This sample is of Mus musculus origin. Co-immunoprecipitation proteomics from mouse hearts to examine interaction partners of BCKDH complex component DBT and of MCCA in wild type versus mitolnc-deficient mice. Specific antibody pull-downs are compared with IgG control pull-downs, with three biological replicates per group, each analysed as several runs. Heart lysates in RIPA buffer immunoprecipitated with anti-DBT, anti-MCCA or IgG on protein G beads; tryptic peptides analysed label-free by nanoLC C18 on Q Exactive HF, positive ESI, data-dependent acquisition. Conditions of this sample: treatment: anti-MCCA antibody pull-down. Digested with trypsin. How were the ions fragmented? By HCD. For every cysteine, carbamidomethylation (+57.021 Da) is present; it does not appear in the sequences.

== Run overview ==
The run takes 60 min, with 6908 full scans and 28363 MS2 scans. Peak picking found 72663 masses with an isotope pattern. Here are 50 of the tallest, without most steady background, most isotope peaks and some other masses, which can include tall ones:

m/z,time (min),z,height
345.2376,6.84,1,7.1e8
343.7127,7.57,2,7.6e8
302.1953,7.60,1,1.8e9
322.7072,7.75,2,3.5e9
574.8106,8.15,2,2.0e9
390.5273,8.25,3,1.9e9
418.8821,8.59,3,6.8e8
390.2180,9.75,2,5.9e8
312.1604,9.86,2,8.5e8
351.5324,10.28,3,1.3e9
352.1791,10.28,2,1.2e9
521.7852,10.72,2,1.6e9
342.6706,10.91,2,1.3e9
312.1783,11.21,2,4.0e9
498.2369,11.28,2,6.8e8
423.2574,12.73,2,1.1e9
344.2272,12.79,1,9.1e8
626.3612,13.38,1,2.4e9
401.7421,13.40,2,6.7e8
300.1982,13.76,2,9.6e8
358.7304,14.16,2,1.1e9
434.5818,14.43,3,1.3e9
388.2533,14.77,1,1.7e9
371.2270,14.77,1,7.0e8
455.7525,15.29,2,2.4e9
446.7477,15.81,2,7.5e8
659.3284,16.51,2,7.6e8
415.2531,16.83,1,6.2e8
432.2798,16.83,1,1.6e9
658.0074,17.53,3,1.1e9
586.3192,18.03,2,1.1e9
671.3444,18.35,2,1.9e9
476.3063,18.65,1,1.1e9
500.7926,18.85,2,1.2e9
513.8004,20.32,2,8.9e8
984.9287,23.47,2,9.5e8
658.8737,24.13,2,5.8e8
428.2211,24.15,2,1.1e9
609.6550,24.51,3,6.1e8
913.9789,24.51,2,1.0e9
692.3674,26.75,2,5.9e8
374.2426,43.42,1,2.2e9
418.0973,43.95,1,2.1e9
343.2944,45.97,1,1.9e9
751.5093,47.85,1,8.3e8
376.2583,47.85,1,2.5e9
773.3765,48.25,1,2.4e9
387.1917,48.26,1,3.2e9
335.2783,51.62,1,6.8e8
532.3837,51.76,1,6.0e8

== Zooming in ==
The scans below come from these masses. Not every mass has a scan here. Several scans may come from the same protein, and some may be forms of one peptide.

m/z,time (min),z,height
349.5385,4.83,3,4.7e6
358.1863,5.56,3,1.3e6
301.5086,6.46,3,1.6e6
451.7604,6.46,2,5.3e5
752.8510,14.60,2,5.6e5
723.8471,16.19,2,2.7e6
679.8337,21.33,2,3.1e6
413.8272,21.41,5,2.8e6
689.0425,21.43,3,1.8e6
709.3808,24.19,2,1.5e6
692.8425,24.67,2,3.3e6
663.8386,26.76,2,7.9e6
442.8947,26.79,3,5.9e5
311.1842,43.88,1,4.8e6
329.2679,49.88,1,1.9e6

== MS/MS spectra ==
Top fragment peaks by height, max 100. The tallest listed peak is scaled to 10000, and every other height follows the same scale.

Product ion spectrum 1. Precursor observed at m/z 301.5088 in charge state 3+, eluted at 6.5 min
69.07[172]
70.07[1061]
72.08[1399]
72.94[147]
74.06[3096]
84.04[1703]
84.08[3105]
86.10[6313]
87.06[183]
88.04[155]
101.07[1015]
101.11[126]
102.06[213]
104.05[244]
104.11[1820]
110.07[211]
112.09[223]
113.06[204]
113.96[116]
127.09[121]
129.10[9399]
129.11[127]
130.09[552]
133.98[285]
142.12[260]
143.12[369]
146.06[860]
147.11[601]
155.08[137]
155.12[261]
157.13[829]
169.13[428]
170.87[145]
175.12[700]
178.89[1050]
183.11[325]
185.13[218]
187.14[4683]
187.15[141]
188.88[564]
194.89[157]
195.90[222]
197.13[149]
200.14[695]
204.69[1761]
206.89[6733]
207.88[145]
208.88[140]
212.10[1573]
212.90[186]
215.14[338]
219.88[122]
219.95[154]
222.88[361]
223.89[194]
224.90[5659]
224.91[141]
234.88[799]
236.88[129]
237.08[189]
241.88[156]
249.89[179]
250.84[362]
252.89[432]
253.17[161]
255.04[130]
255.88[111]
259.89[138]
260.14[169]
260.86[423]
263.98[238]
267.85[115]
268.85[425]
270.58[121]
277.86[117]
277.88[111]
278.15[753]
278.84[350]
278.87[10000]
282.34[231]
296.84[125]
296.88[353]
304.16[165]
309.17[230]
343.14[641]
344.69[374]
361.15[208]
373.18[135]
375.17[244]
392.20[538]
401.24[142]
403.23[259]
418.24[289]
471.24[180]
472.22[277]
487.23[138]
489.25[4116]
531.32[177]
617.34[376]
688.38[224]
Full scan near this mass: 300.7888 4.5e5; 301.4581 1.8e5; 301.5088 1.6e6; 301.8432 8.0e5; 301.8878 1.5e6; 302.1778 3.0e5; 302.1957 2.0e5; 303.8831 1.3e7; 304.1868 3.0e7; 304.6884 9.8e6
Explained peaks: 147.11 [y1 +K]; 74.06 [y1++]; 278.15 [y2 +M]; 392.20 [y3 +N]; 489.25 [y4 +P]; 617.34 [y5 +K]; 309.17 [y5++]; 688.38 [y6 +A]; 344.69 [y6++]; 401.24 [y7++ +L]; 215.14 [b2 +TL]; 129.10 [y1-H2O]; 130.09 [y1-NH3]; 260.14 [y2-H2O]; 375.17 [y3-NH3]; 471.24 [y4-H2O]; 472.22 [y4-NH3]; 197.13 [b2-H2O]; 187.14 [a2]; 343.14 [internal PNM]; 70.07 [imm. P]; 84.08 [imm. K-NH3]; 86.10 [imm. L/I]; 87.06 [imm. N]; 101.11 [imm. K]; 104.05 [imm. M]
Best match: TLAKPNMK 99%

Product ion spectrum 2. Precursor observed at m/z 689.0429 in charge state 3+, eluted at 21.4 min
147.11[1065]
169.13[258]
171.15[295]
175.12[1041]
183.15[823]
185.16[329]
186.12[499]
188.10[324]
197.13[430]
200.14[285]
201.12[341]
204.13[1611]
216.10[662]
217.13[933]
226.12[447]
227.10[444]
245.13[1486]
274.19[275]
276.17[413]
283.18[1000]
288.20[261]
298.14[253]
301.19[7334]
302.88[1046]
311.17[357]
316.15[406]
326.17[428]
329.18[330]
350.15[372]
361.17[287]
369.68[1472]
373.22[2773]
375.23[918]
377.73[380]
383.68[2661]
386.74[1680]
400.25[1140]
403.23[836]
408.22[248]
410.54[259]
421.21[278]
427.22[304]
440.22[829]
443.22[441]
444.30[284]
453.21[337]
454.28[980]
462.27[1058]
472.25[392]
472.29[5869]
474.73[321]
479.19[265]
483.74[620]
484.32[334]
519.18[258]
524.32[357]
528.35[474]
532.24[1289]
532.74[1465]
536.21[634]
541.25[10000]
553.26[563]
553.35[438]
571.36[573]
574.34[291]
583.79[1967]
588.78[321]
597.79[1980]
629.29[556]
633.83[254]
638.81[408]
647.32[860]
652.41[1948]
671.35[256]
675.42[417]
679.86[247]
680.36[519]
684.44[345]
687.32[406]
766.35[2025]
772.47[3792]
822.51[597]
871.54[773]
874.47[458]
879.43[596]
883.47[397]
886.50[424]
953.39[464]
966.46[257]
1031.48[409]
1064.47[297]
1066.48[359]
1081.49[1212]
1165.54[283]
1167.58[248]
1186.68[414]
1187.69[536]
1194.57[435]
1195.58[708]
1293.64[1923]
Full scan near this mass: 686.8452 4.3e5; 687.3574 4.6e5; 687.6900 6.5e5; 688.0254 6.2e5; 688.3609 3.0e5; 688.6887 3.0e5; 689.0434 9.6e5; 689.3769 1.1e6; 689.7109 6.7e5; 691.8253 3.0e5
Explained peaks: 147.11 [y1 +K]; 204.13 [y2 +G]; 301.19 [y3 +P]; 400.25 [y4 +V]; 528.35 [y5 +K]; 675.42 [y6 +F]; 772.47 [y7 +P]; 386.74 [y7++]; 871.54 [y8 +V]; 1186.68 [y11 +SDI]; 200.14 [b2 +KA]; 443.22 [b4 +QD]; 629.29 [b6 +EG]; 766.35 [b7 +H]; 383.68 [b7++]; 879.43 [b8 +L]; 440.22 [b8++]; 966.46 [b9 +S]; 483.74 [b9++]; 1081.49 [b10 +D]; 541.25 [b10++]; 1194.57 [b11 +I]; 597.79 [b11++]; 1293.64 [b12 +V]; 647.32 [b12++]; 186.12 [y2-H2O]; 283.18 [y3-H2O]; 311.17 [b3-NH3]; 474.73 [b9-H2O++]; 1064.47 [b10-NH3]; 532.24 [b10-H2O++]; 532.74 [b10-NH3++]; 588.78 [b11-H2O++]; 638.81 [b12-NH3++]; 169.13 [internal VP-CO]; 197.13 [internal VP]; 201.12 [internal LS]; 217.13 [internal PF-CO]; 245.13 [internal PF]; 276.17 [internal FK]; 298.14 [internal LSD-H2O]; 316.15 [internal LSD]; 373.22 [internal PFK]; 453.21 [internal HLSD]; 472.29 [internal VPFK]; 1187.69 [y11 isotope]
Best match: KAQDEGHLSDIVPFKVPGK 99%

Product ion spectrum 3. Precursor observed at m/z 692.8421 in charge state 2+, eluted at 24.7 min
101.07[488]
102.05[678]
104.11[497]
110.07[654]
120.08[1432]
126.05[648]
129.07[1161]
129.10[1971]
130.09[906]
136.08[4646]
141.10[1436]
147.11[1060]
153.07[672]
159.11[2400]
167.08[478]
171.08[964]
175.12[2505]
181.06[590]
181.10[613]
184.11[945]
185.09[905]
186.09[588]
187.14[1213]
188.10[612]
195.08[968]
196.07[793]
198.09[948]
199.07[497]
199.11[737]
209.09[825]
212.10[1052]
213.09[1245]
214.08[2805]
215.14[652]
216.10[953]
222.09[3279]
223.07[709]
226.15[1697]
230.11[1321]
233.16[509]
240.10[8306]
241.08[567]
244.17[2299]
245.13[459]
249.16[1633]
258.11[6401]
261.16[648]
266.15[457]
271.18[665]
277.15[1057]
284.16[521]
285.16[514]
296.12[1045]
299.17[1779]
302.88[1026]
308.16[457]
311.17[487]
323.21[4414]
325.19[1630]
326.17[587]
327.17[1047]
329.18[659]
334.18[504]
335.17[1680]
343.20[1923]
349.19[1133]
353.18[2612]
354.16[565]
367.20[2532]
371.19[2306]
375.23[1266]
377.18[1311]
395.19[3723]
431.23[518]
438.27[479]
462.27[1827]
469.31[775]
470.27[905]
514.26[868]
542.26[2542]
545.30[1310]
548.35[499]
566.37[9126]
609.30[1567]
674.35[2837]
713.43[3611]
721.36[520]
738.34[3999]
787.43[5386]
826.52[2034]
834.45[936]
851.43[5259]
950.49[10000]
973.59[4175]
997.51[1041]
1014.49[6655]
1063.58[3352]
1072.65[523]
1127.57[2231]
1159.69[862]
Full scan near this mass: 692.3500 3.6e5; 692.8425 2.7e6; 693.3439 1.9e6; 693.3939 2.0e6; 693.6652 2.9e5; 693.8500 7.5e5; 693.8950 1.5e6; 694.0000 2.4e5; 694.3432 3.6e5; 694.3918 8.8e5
Explained peaks: 175.12 [y1 +R]; 375.23 [y3 +SL]; 462.27 [y4 +S]; 609.30 [y5 +M(ox)]; 738.34 [y6 +E]; 851.43 [y7 +L]; 1014.49 [y8 +Y]; 1127.57 [y9 +L]; 258.11 [b2 +(ac)-NT]; 371.19 [b3 +L]; 271.18 [y2-NH3]; 545.30 [y5-CH4SO]; 674.35 [y6-CH4SO]; 787.43 [y7-CH4SO]; 950.49 [y8-CH4SO]; 1063.58 [y9-CH4SO]; 240.10 [b2-H2O]; 241.08 [b2-NH3]; 353.18 [b3-H2O]; 354.16 [b3-NH3]; 129.07 [a1]; 230.11 [a2]; 343.20 [a3]; 102.05 [imm. E]; 136.08 [imm. Y]
Best match: (ac)-NTLYLEM(ox)SSLR 80% or another sequence or form 20%

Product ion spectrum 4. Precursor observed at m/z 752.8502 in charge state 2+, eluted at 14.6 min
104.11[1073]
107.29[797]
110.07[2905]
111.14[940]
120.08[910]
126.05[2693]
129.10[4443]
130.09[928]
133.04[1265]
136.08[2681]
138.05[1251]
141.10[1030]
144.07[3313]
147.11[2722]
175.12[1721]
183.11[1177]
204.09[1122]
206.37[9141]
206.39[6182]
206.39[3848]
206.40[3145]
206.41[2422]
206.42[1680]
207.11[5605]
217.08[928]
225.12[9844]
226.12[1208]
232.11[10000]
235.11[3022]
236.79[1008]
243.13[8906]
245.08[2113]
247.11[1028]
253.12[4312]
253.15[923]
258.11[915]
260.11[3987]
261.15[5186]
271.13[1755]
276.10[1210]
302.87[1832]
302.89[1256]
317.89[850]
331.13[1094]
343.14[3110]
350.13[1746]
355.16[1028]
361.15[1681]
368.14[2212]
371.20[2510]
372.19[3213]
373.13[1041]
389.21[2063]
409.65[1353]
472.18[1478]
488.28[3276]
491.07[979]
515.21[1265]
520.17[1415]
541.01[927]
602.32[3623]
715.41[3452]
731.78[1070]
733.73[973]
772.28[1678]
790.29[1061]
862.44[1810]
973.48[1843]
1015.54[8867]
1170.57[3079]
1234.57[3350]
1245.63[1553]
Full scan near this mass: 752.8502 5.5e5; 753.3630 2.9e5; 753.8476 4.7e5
Explained peaks: 147.11 [y1 +K]; 261.15 [y2 +N]; 389.21 [y3 +Q]; 488.28 [y4 +V]; 602.32 [y5 +N]; 715.41 [y6 +L]; 862.44 [y7 +M(ox)]; 1234.57 [y10 +DEQ]; 271.13 [b2 +(ac)-EV]; 790.29 [b6]; 129.10 [y1-H2O]; 130.09 [y1-NH3]; 371.20 [y3-H2O]; 372.19 [y3-NH3]; 973.48 [y8-NH3]; 1170.57 [y10-CH4SO]; 253.12 [b2-H2O]; 368.14 [b3-H2O]; 772.28 [b6-H2O]; 144.07 [a1]; 243.13 [a2]; 373.13 [internal DEQ]; 520.17 [internal DEQM(ox)]
Best match: (ac)-EVDEQM(ox)LNVQNK 35% or another sequence or form 65%

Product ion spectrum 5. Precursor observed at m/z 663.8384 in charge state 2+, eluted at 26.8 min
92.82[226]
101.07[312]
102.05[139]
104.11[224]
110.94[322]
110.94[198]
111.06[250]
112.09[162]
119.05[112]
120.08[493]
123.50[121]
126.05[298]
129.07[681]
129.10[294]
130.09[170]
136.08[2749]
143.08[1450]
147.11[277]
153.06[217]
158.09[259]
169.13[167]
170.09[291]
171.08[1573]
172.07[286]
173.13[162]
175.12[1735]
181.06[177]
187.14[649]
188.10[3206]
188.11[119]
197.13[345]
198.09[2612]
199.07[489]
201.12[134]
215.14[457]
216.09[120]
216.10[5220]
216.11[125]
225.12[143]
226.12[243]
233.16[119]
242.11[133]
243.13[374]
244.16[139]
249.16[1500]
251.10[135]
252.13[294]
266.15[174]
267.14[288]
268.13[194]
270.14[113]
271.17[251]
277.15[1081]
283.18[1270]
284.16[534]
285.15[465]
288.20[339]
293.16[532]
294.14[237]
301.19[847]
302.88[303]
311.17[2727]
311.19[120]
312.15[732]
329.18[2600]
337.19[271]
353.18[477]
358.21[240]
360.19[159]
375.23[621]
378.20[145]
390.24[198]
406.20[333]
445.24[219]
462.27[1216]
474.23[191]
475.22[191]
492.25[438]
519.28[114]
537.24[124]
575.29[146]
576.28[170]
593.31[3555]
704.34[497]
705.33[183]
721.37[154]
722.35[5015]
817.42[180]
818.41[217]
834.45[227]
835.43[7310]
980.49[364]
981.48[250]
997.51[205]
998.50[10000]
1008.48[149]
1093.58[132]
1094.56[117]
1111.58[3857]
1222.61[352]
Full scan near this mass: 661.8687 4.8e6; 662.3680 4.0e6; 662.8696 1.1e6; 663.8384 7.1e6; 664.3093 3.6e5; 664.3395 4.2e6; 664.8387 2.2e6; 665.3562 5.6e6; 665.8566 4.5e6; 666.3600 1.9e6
Explained peaks: 175.12 [y1 +R]; 288.20 [y2 +L]; 375.23 [y3 +S]; 462.27 [y4 +S]; 593.31 [y5 +M]; 722.35 [y6 +E]; 835.43 [y7 +L]; 998.50 [y8 +Y]; 1111.58 [y9 +L]; 216.10 [b2 +NT]; 329.18 [b3 +L]; 492.25 [b4 +Y]; 158.09 [y1-NH3]; 271.17 [y2-NH3]; 358.21 [y3-NH3]; 445.24 [y4-NH3]; 575.29 [y5-H2O]; 576.28 [y5-NH3]; 704.34 [y6-H2O]; 705.33 [y6-NH3]; 817.42 [y7-H2O]; 818.41 [y7-NH3]; 980.49 [y8-H2O]; 981.48 [y8-NH3]; 1093.58 [y9-H2O]; 198.09 [b2-H2O]; 199.07 [b2-NH3]; 311.17 [b3-H2O]; 312.15 [b3-NH3]; 474.23 [b4-H2O]; 475.22 [b4-NH3]; 188.10 [a2]; 301.19 [a3]; 173.13 [internal SL-CO]; 187.14 [internal TL-CO]; 197.13 [internal TL-H2O]; 201.12 [internal SL]; 215.14 [internal TL]; 225.12 [internal LE-H2O]; 243.13 [internal LE]; 249.16 [internal LY-CO]; 277.15 [internal LY]; 360.19 [internal TLY-H2O]; 378.20 [internal TLY]; 390.24 [internal LYL]; 406.20 [internal YLE]; 519.28 [internal LYLE]; 537.24 [internal YLEM]; 102.05 [imm. E]; 112.09 [imm. R-NH3]; 136.08 [imm. Y]
Best match: NTLYLEMSSLR 99%

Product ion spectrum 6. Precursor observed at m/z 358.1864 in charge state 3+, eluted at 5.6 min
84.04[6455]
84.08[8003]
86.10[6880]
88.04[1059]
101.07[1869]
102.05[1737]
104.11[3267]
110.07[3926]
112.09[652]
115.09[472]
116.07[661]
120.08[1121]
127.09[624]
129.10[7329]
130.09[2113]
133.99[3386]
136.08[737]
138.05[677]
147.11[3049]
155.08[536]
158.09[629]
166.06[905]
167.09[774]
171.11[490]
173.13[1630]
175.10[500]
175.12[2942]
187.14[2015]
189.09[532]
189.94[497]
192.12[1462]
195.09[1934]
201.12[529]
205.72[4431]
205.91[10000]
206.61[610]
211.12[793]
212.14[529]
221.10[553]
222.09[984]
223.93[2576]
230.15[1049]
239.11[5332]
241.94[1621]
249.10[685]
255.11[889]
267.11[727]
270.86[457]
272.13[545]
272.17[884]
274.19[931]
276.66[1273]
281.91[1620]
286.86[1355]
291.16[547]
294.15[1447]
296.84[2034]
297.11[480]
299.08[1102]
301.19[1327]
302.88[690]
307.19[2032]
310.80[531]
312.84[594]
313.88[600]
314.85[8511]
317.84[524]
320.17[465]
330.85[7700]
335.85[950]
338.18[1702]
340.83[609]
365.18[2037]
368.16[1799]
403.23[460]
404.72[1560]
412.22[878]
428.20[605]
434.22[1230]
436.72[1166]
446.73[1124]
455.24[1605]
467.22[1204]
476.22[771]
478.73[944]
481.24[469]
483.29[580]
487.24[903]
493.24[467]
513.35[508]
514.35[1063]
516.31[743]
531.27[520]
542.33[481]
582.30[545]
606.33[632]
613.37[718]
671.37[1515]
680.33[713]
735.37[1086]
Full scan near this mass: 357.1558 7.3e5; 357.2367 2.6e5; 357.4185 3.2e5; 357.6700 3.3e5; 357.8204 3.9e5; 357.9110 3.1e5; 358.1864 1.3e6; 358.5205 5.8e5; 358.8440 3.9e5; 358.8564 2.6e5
Explained peaks: 147.11 [y1 +K]; 294.15 [y2 +M(ox)]; 365.18 [y3 +A]; 493.24 [y4 +Q]; 606.33 [y5 +L]; 735.37 [y6 +E]; 436.72 [y7++ +H]; 487.24 [y8++ +T]; 201.12 [b2 +VT]; 338.18 [b3 +H]; 467.22 [b4 +E]; 129.10 [y1-H2O]; 130.09 [y1-NH3]; 230.15 [y2-CH4SO]; 301.19 [y3-CH4SO]; 476.22 [y4-NH3]; 542.33 [y5-CH4SO]; 671.37 [y6-CH4SO]; 404.72 [y7-CH4SO++]; 428.20 [y7-NH3++]; 455.24 [y8-CH4SO++]; 478.73 [y8-NH3++]; 320.17 [b3-H2O]; 173.13 [a2]; 84.04 [imm. E-H2O]; 84.08 [imm. K-NH3]; 86.10 [imm. L/I]; 101.07 [imm. Q]; 102.05 [imm. E]; 110.07 [imm. H]
Best match: VTHELQAM(ox)K 99%

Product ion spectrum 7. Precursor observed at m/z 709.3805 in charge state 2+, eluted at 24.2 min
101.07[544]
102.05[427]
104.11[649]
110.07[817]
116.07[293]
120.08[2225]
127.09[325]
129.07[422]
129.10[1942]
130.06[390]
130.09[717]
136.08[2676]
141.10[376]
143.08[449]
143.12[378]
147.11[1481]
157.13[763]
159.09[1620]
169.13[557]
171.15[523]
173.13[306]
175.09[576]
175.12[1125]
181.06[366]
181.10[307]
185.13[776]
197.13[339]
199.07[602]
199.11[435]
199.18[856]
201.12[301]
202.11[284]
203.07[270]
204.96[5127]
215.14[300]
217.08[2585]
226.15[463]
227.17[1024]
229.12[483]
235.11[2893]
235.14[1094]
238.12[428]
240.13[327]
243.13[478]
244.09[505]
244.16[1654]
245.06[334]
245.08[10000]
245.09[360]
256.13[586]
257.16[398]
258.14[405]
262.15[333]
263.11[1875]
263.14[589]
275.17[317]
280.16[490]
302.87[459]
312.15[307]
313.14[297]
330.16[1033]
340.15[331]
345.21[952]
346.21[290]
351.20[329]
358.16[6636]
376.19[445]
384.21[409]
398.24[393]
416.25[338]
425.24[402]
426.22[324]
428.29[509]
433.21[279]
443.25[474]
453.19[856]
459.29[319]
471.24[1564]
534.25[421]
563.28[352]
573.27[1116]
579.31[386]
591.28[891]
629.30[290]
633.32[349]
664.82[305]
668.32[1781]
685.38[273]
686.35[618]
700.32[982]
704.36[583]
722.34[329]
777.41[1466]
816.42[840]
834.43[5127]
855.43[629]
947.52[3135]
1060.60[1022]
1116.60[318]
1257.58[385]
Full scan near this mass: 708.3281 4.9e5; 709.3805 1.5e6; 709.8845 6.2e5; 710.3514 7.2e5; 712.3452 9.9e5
Explained peaks: 147.11 [y1 +K]; 244.16 [y2 +P]; 345.21 [y3 +T]; 416.25 [y4 +A]; 579.31 [y5 +Y]; 777.41 [y7 +PT]; 834.43 [y8 +G]; 947.52 [y9 +L]; 1060.60 [y10 +L]; 245.08 [b2 +DQ(deam)]; 358.16 [b3 +L]; 471.24 [b4 +L]; 129.10 [y1-H2O]; 130.09 [y1-NH3]; 226.15 [y2-H2O]; 398.24 [y4-H2O]; 816.42 [y8-H2O]; 340.15 [b3-H2O]; 217.08 [a2]; 330.16 [a3]; 443.25 [a4]; 181.10 [internal PT-H2O]; 199.11 [internal PT]; 199.18 [internal LL-CO]; 215.14 [internal Q(deam)L-CO]; 227.17 [internal LL]; 238.12 [internal GPT-H2O]; 243.13 [internal Q(deam)L]; 256.13 [internal GPT]; 433.21 [internal PTYA]; 534.25 [internal PTYAT]; 136.08 [imm. Y]
Best match: DQ(deam)LLLGPTYATPK 99%

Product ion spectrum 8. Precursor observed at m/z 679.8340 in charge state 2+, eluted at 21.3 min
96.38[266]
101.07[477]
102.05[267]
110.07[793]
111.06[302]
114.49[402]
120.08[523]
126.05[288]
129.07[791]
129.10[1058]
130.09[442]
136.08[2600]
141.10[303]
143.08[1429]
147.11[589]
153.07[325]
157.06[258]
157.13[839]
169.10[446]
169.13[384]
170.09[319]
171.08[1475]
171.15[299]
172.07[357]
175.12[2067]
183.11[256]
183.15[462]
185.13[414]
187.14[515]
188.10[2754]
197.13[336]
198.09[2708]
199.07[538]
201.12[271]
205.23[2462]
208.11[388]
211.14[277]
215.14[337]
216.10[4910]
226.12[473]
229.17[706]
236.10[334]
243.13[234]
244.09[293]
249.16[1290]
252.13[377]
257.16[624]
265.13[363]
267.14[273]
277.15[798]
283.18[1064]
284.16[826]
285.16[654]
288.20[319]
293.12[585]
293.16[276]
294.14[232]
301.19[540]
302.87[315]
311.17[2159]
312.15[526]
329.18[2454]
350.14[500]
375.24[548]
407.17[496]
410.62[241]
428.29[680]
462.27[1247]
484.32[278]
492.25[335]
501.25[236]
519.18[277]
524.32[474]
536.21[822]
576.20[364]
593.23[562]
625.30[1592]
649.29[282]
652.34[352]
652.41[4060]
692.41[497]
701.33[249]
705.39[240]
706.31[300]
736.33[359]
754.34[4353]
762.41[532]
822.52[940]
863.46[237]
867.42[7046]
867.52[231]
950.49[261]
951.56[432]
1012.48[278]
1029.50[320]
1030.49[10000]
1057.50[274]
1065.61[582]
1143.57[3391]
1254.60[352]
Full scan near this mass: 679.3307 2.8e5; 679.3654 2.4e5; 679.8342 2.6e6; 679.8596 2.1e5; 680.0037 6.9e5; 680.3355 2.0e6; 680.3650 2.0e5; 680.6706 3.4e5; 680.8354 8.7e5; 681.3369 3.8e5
Compared with scan 5, this peptide measures about 31.99 Da heavier. Recurring here: scan 5's b2, b3, b4, y1, y2, y3 and y4. Shifted by that mass: scan 5's y5 to 625.30, y6 to 754.34, y7 to 867.42, y8 to 1030.49, y9 to 1143.57.
Explained peaks: 175.12 [y1 +R]; 288.20 [y2 +L]; 375.24 [y3 +S]; 462.27 [y4 +S]; 625.30 [y5 +M(diox)]; 754.34 [y6 +E]; 867.42 [y7 +L]; 1030.49 [y8 +Y]; 1143.57 [y9 +L]; 216.10 [b2 +NT]; 329.18 [b3 +L]; 492.25 [b4 +Y]; 736.33 [y6-H2O]; 1012.48 [y8-H2O]; 198.09 [b2-H2O]; 199.07 [b2-NH3]; 311.17 [b3-H2O]; 312.15 [b3-NH3]; 188.10 [a2]; 301.19 [a3]; 183.11 [internal SL-H2O]; 187.14 [internal TL-CO]; 197.13 [internal TL-H2O]; 201.12 [internal SL]; 215.14 [internal TL]; 243.13 [internal LE]; 249.16 [internal LY-CO]; 277.15 [internal LY]; 102.05 [imm. E]; 136.08 [imm. Y]
Best match: NTLYLEM(diox)SSLR 90%

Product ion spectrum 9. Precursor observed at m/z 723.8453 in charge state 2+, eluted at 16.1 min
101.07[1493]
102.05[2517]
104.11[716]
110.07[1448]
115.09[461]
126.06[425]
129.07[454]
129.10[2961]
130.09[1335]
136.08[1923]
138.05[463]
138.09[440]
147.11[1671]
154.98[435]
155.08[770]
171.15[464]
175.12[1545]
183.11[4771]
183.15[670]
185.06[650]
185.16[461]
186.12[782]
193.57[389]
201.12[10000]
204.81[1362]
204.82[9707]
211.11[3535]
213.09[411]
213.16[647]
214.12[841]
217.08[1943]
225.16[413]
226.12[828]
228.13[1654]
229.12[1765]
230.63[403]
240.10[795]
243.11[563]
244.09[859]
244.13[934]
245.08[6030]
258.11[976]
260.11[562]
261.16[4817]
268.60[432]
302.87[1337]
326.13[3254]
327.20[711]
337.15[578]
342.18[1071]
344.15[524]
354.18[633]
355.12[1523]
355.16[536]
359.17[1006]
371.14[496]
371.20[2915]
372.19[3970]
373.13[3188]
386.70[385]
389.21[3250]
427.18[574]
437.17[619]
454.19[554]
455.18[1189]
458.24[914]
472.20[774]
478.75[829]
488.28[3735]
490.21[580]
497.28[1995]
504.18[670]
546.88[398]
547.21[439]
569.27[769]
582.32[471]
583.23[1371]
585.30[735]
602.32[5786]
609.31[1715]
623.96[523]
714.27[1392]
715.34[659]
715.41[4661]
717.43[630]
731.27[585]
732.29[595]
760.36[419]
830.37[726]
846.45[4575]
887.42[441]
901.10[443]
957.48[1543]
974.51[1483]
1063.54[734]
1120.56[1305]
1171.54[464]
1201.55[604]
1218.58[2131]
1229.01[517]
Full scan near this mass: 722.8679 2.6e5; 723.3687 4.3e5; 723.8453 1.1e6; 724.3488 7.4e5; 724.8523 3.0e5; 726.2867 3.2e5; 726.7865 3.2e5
Explained peaks: 147.11 [y1 +K]; 261.16 [y2 +N]; 389.21 [y3 +Q]; 488.28 [y4 +V]; 602.32 [y5 +N]; 715.41 [y6 +L]; 846.45 [y7 +M]; 974.51 [y8 +Q]; 1218.58 [y10 +DE]; 229.12 [b2 +EV]; 344.15 [b3 +D]; 732.29 [b6 +EQM]; 129.10 [y1-H2O]; 130.09 [y1-NH3]; 244.13 [y2-NH3]; 371.20 [y3-H2O]; 372.19 [y3-NH3]; 585.30 [y5-NH3]; 957.48 [y8-NH3]; 1201.55 [y10-NH3]; 211.11 [b2-H2O]; 326.13 [b3-H2O]; 455.18 [b4-H2O]; 583.23 [b5-H2O]; 714.27 [b6-H2O]; 102.05 [a1]; 201.12 [a2]; 186.12 [internal NV-CO]; 214.12 [internal NV]; 217.08 [internal DE-CO]; 228.13 [internal LN]; 240.10 [internal EQ-H2O]; 243.11 [internal QN]; 245.08 [internal DE]; 258.11 [internal EQ]; 260.11 [internal QM]; 327.20 [internal LNV]; 342.18 [internal NVQ]; 355.12 [internal DEQ-H2O]; 359.17 [internal MLN]; 373.13 [internal DEQ]; 458.24 [internal MLNV]; 472.20 [internal VDEQ]; 504.18 [internal DEQM]; 101.07 [imm. Q]
Best match: EVDEQMLNVQNK 99%

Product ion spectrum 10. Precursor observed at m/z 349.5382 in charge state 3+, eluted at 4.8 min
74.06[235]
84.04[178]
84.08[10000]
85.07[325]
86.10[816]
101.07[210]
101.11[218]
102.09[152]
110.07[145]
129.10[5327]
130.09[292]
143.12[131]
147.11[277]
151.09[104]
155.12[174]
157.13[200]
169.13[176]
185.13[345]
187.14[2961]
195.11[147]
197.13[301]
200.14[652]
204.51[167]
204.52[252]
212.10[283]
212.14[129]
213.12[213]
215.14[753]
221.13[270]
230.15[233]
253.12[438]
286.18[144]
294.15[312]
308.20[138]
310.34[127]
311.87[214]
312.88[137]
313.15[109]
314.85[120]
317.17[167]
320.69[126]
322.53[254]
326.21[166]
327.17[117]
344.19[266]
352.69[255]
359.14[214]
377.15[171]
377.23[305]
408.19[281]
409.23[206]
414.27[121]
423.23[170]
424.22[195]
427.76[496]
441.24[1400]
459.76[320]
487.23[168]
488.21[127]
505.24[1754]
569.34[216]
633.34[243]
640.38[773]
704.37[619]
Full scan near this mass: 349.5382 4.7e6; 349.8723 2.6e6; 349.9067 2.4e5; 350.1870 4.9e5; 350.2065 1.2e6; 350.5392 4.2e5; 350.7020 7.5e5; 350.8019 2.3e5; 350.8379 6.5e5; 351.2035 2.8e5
Compared with scan 1, this peptide measures about 144.09 Da heavier. Shared peaks include scan 1's y1 and y1++. Shifted by that mass: that scan's y4 to 633.34 (y5 here).
Explained peaks: 147.11 [y1 +K]; 74.06 [y1++]; 294.15 [y2 +M(ox)]; 408.19 [y3 +N]; 505.24 [y4 +P]; 253.12 [y4++]; 633.34 [y5 +K]; 317.17 [y5++]; 704.37 [y6 +A]; 352.69 [y6++]; 409.23 [y7++ +L]; 459.76 [y8++ +T]; 230.15 [b2 +KT]; 414.27 [b4 +LA]; 377.23 [b7++ +KPN]; 129.10 [y1-H2O]; 130.09 [y1-NH3]; 344.19 [y3-CH4SO]; 441.24 [y4-CH4SO]; 487.23 [y4-H2O]; 488.21 [y4-NH3]; 221.13 [y4-CH4SO++]; 569.34 [y5-CH4SO]; 640.38 [y6-CH4SO]; 320.69 [y6-CH4SO++]; 427.76 [y8-CH4SO++]; 212.14 [b2-H2O]; 213.12 [b2-NH3]; 326.21 [b3-NH3]; 101.11 [a1]; 286.18 [internal TLA]; 359.14 [internal PNM(ox)]; 84.08 [imm. K-NH3]; 86.10 [imm. L/I]
Best match: KTLAKPNM(ox)K 99%

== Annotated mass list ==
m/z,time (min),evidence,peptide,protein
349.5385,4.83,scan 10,KTLAKPNM(ox)K,Hadhb
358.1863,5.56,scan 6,VTHELQAM(ox)K,Psmc3
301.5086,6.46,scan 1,TLAKPNMK,Hadhb
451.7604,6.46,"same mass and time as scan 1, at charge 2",TLAKPNMK,Hadhb
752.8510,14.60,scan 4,(ac)-EVDEQM(ox)LNVQNK (only a guess),"Tubb4b (or a close relative), if the peptide is right"
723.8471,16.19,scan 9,EVDEQMLNVQNK,Tubb4b (or a close relative)
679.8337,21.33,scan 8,NTLYLEM(diox)SSLR,a variant or close relative of Ighg
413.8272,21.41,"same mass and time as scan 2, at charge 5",KAQDEGHLSDIVPFKVPGK,Hadhb
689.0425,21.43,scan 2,KAQDEGHLSDIVPFKVPGK,Hadhb
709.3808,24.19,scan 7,DQ(deam)LLLGPTYATPK,Hadhb
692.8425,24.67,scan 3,(ac)-NTLYLEM(ox)SSLR (uncertain),"a variant or close relative of Ighg, if the peptide is right"
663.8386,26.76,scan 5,NTLYLEMSSLR,a variant or close relative of Ighg
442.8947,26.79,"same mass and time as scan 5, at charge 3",NTLYLEMSSLR,a variant or close relative of Ighg
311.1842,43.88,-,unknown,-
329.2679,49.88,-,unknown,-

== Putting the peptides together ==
- Scans 1, 2, 7 and 10: 4 peptides of Trifunctional enzyme subunit beta, mitochondrial (Hadhb, Q99JY0). These scans cover residues 45-53, 255-273 and 350-362 of its 475 residues.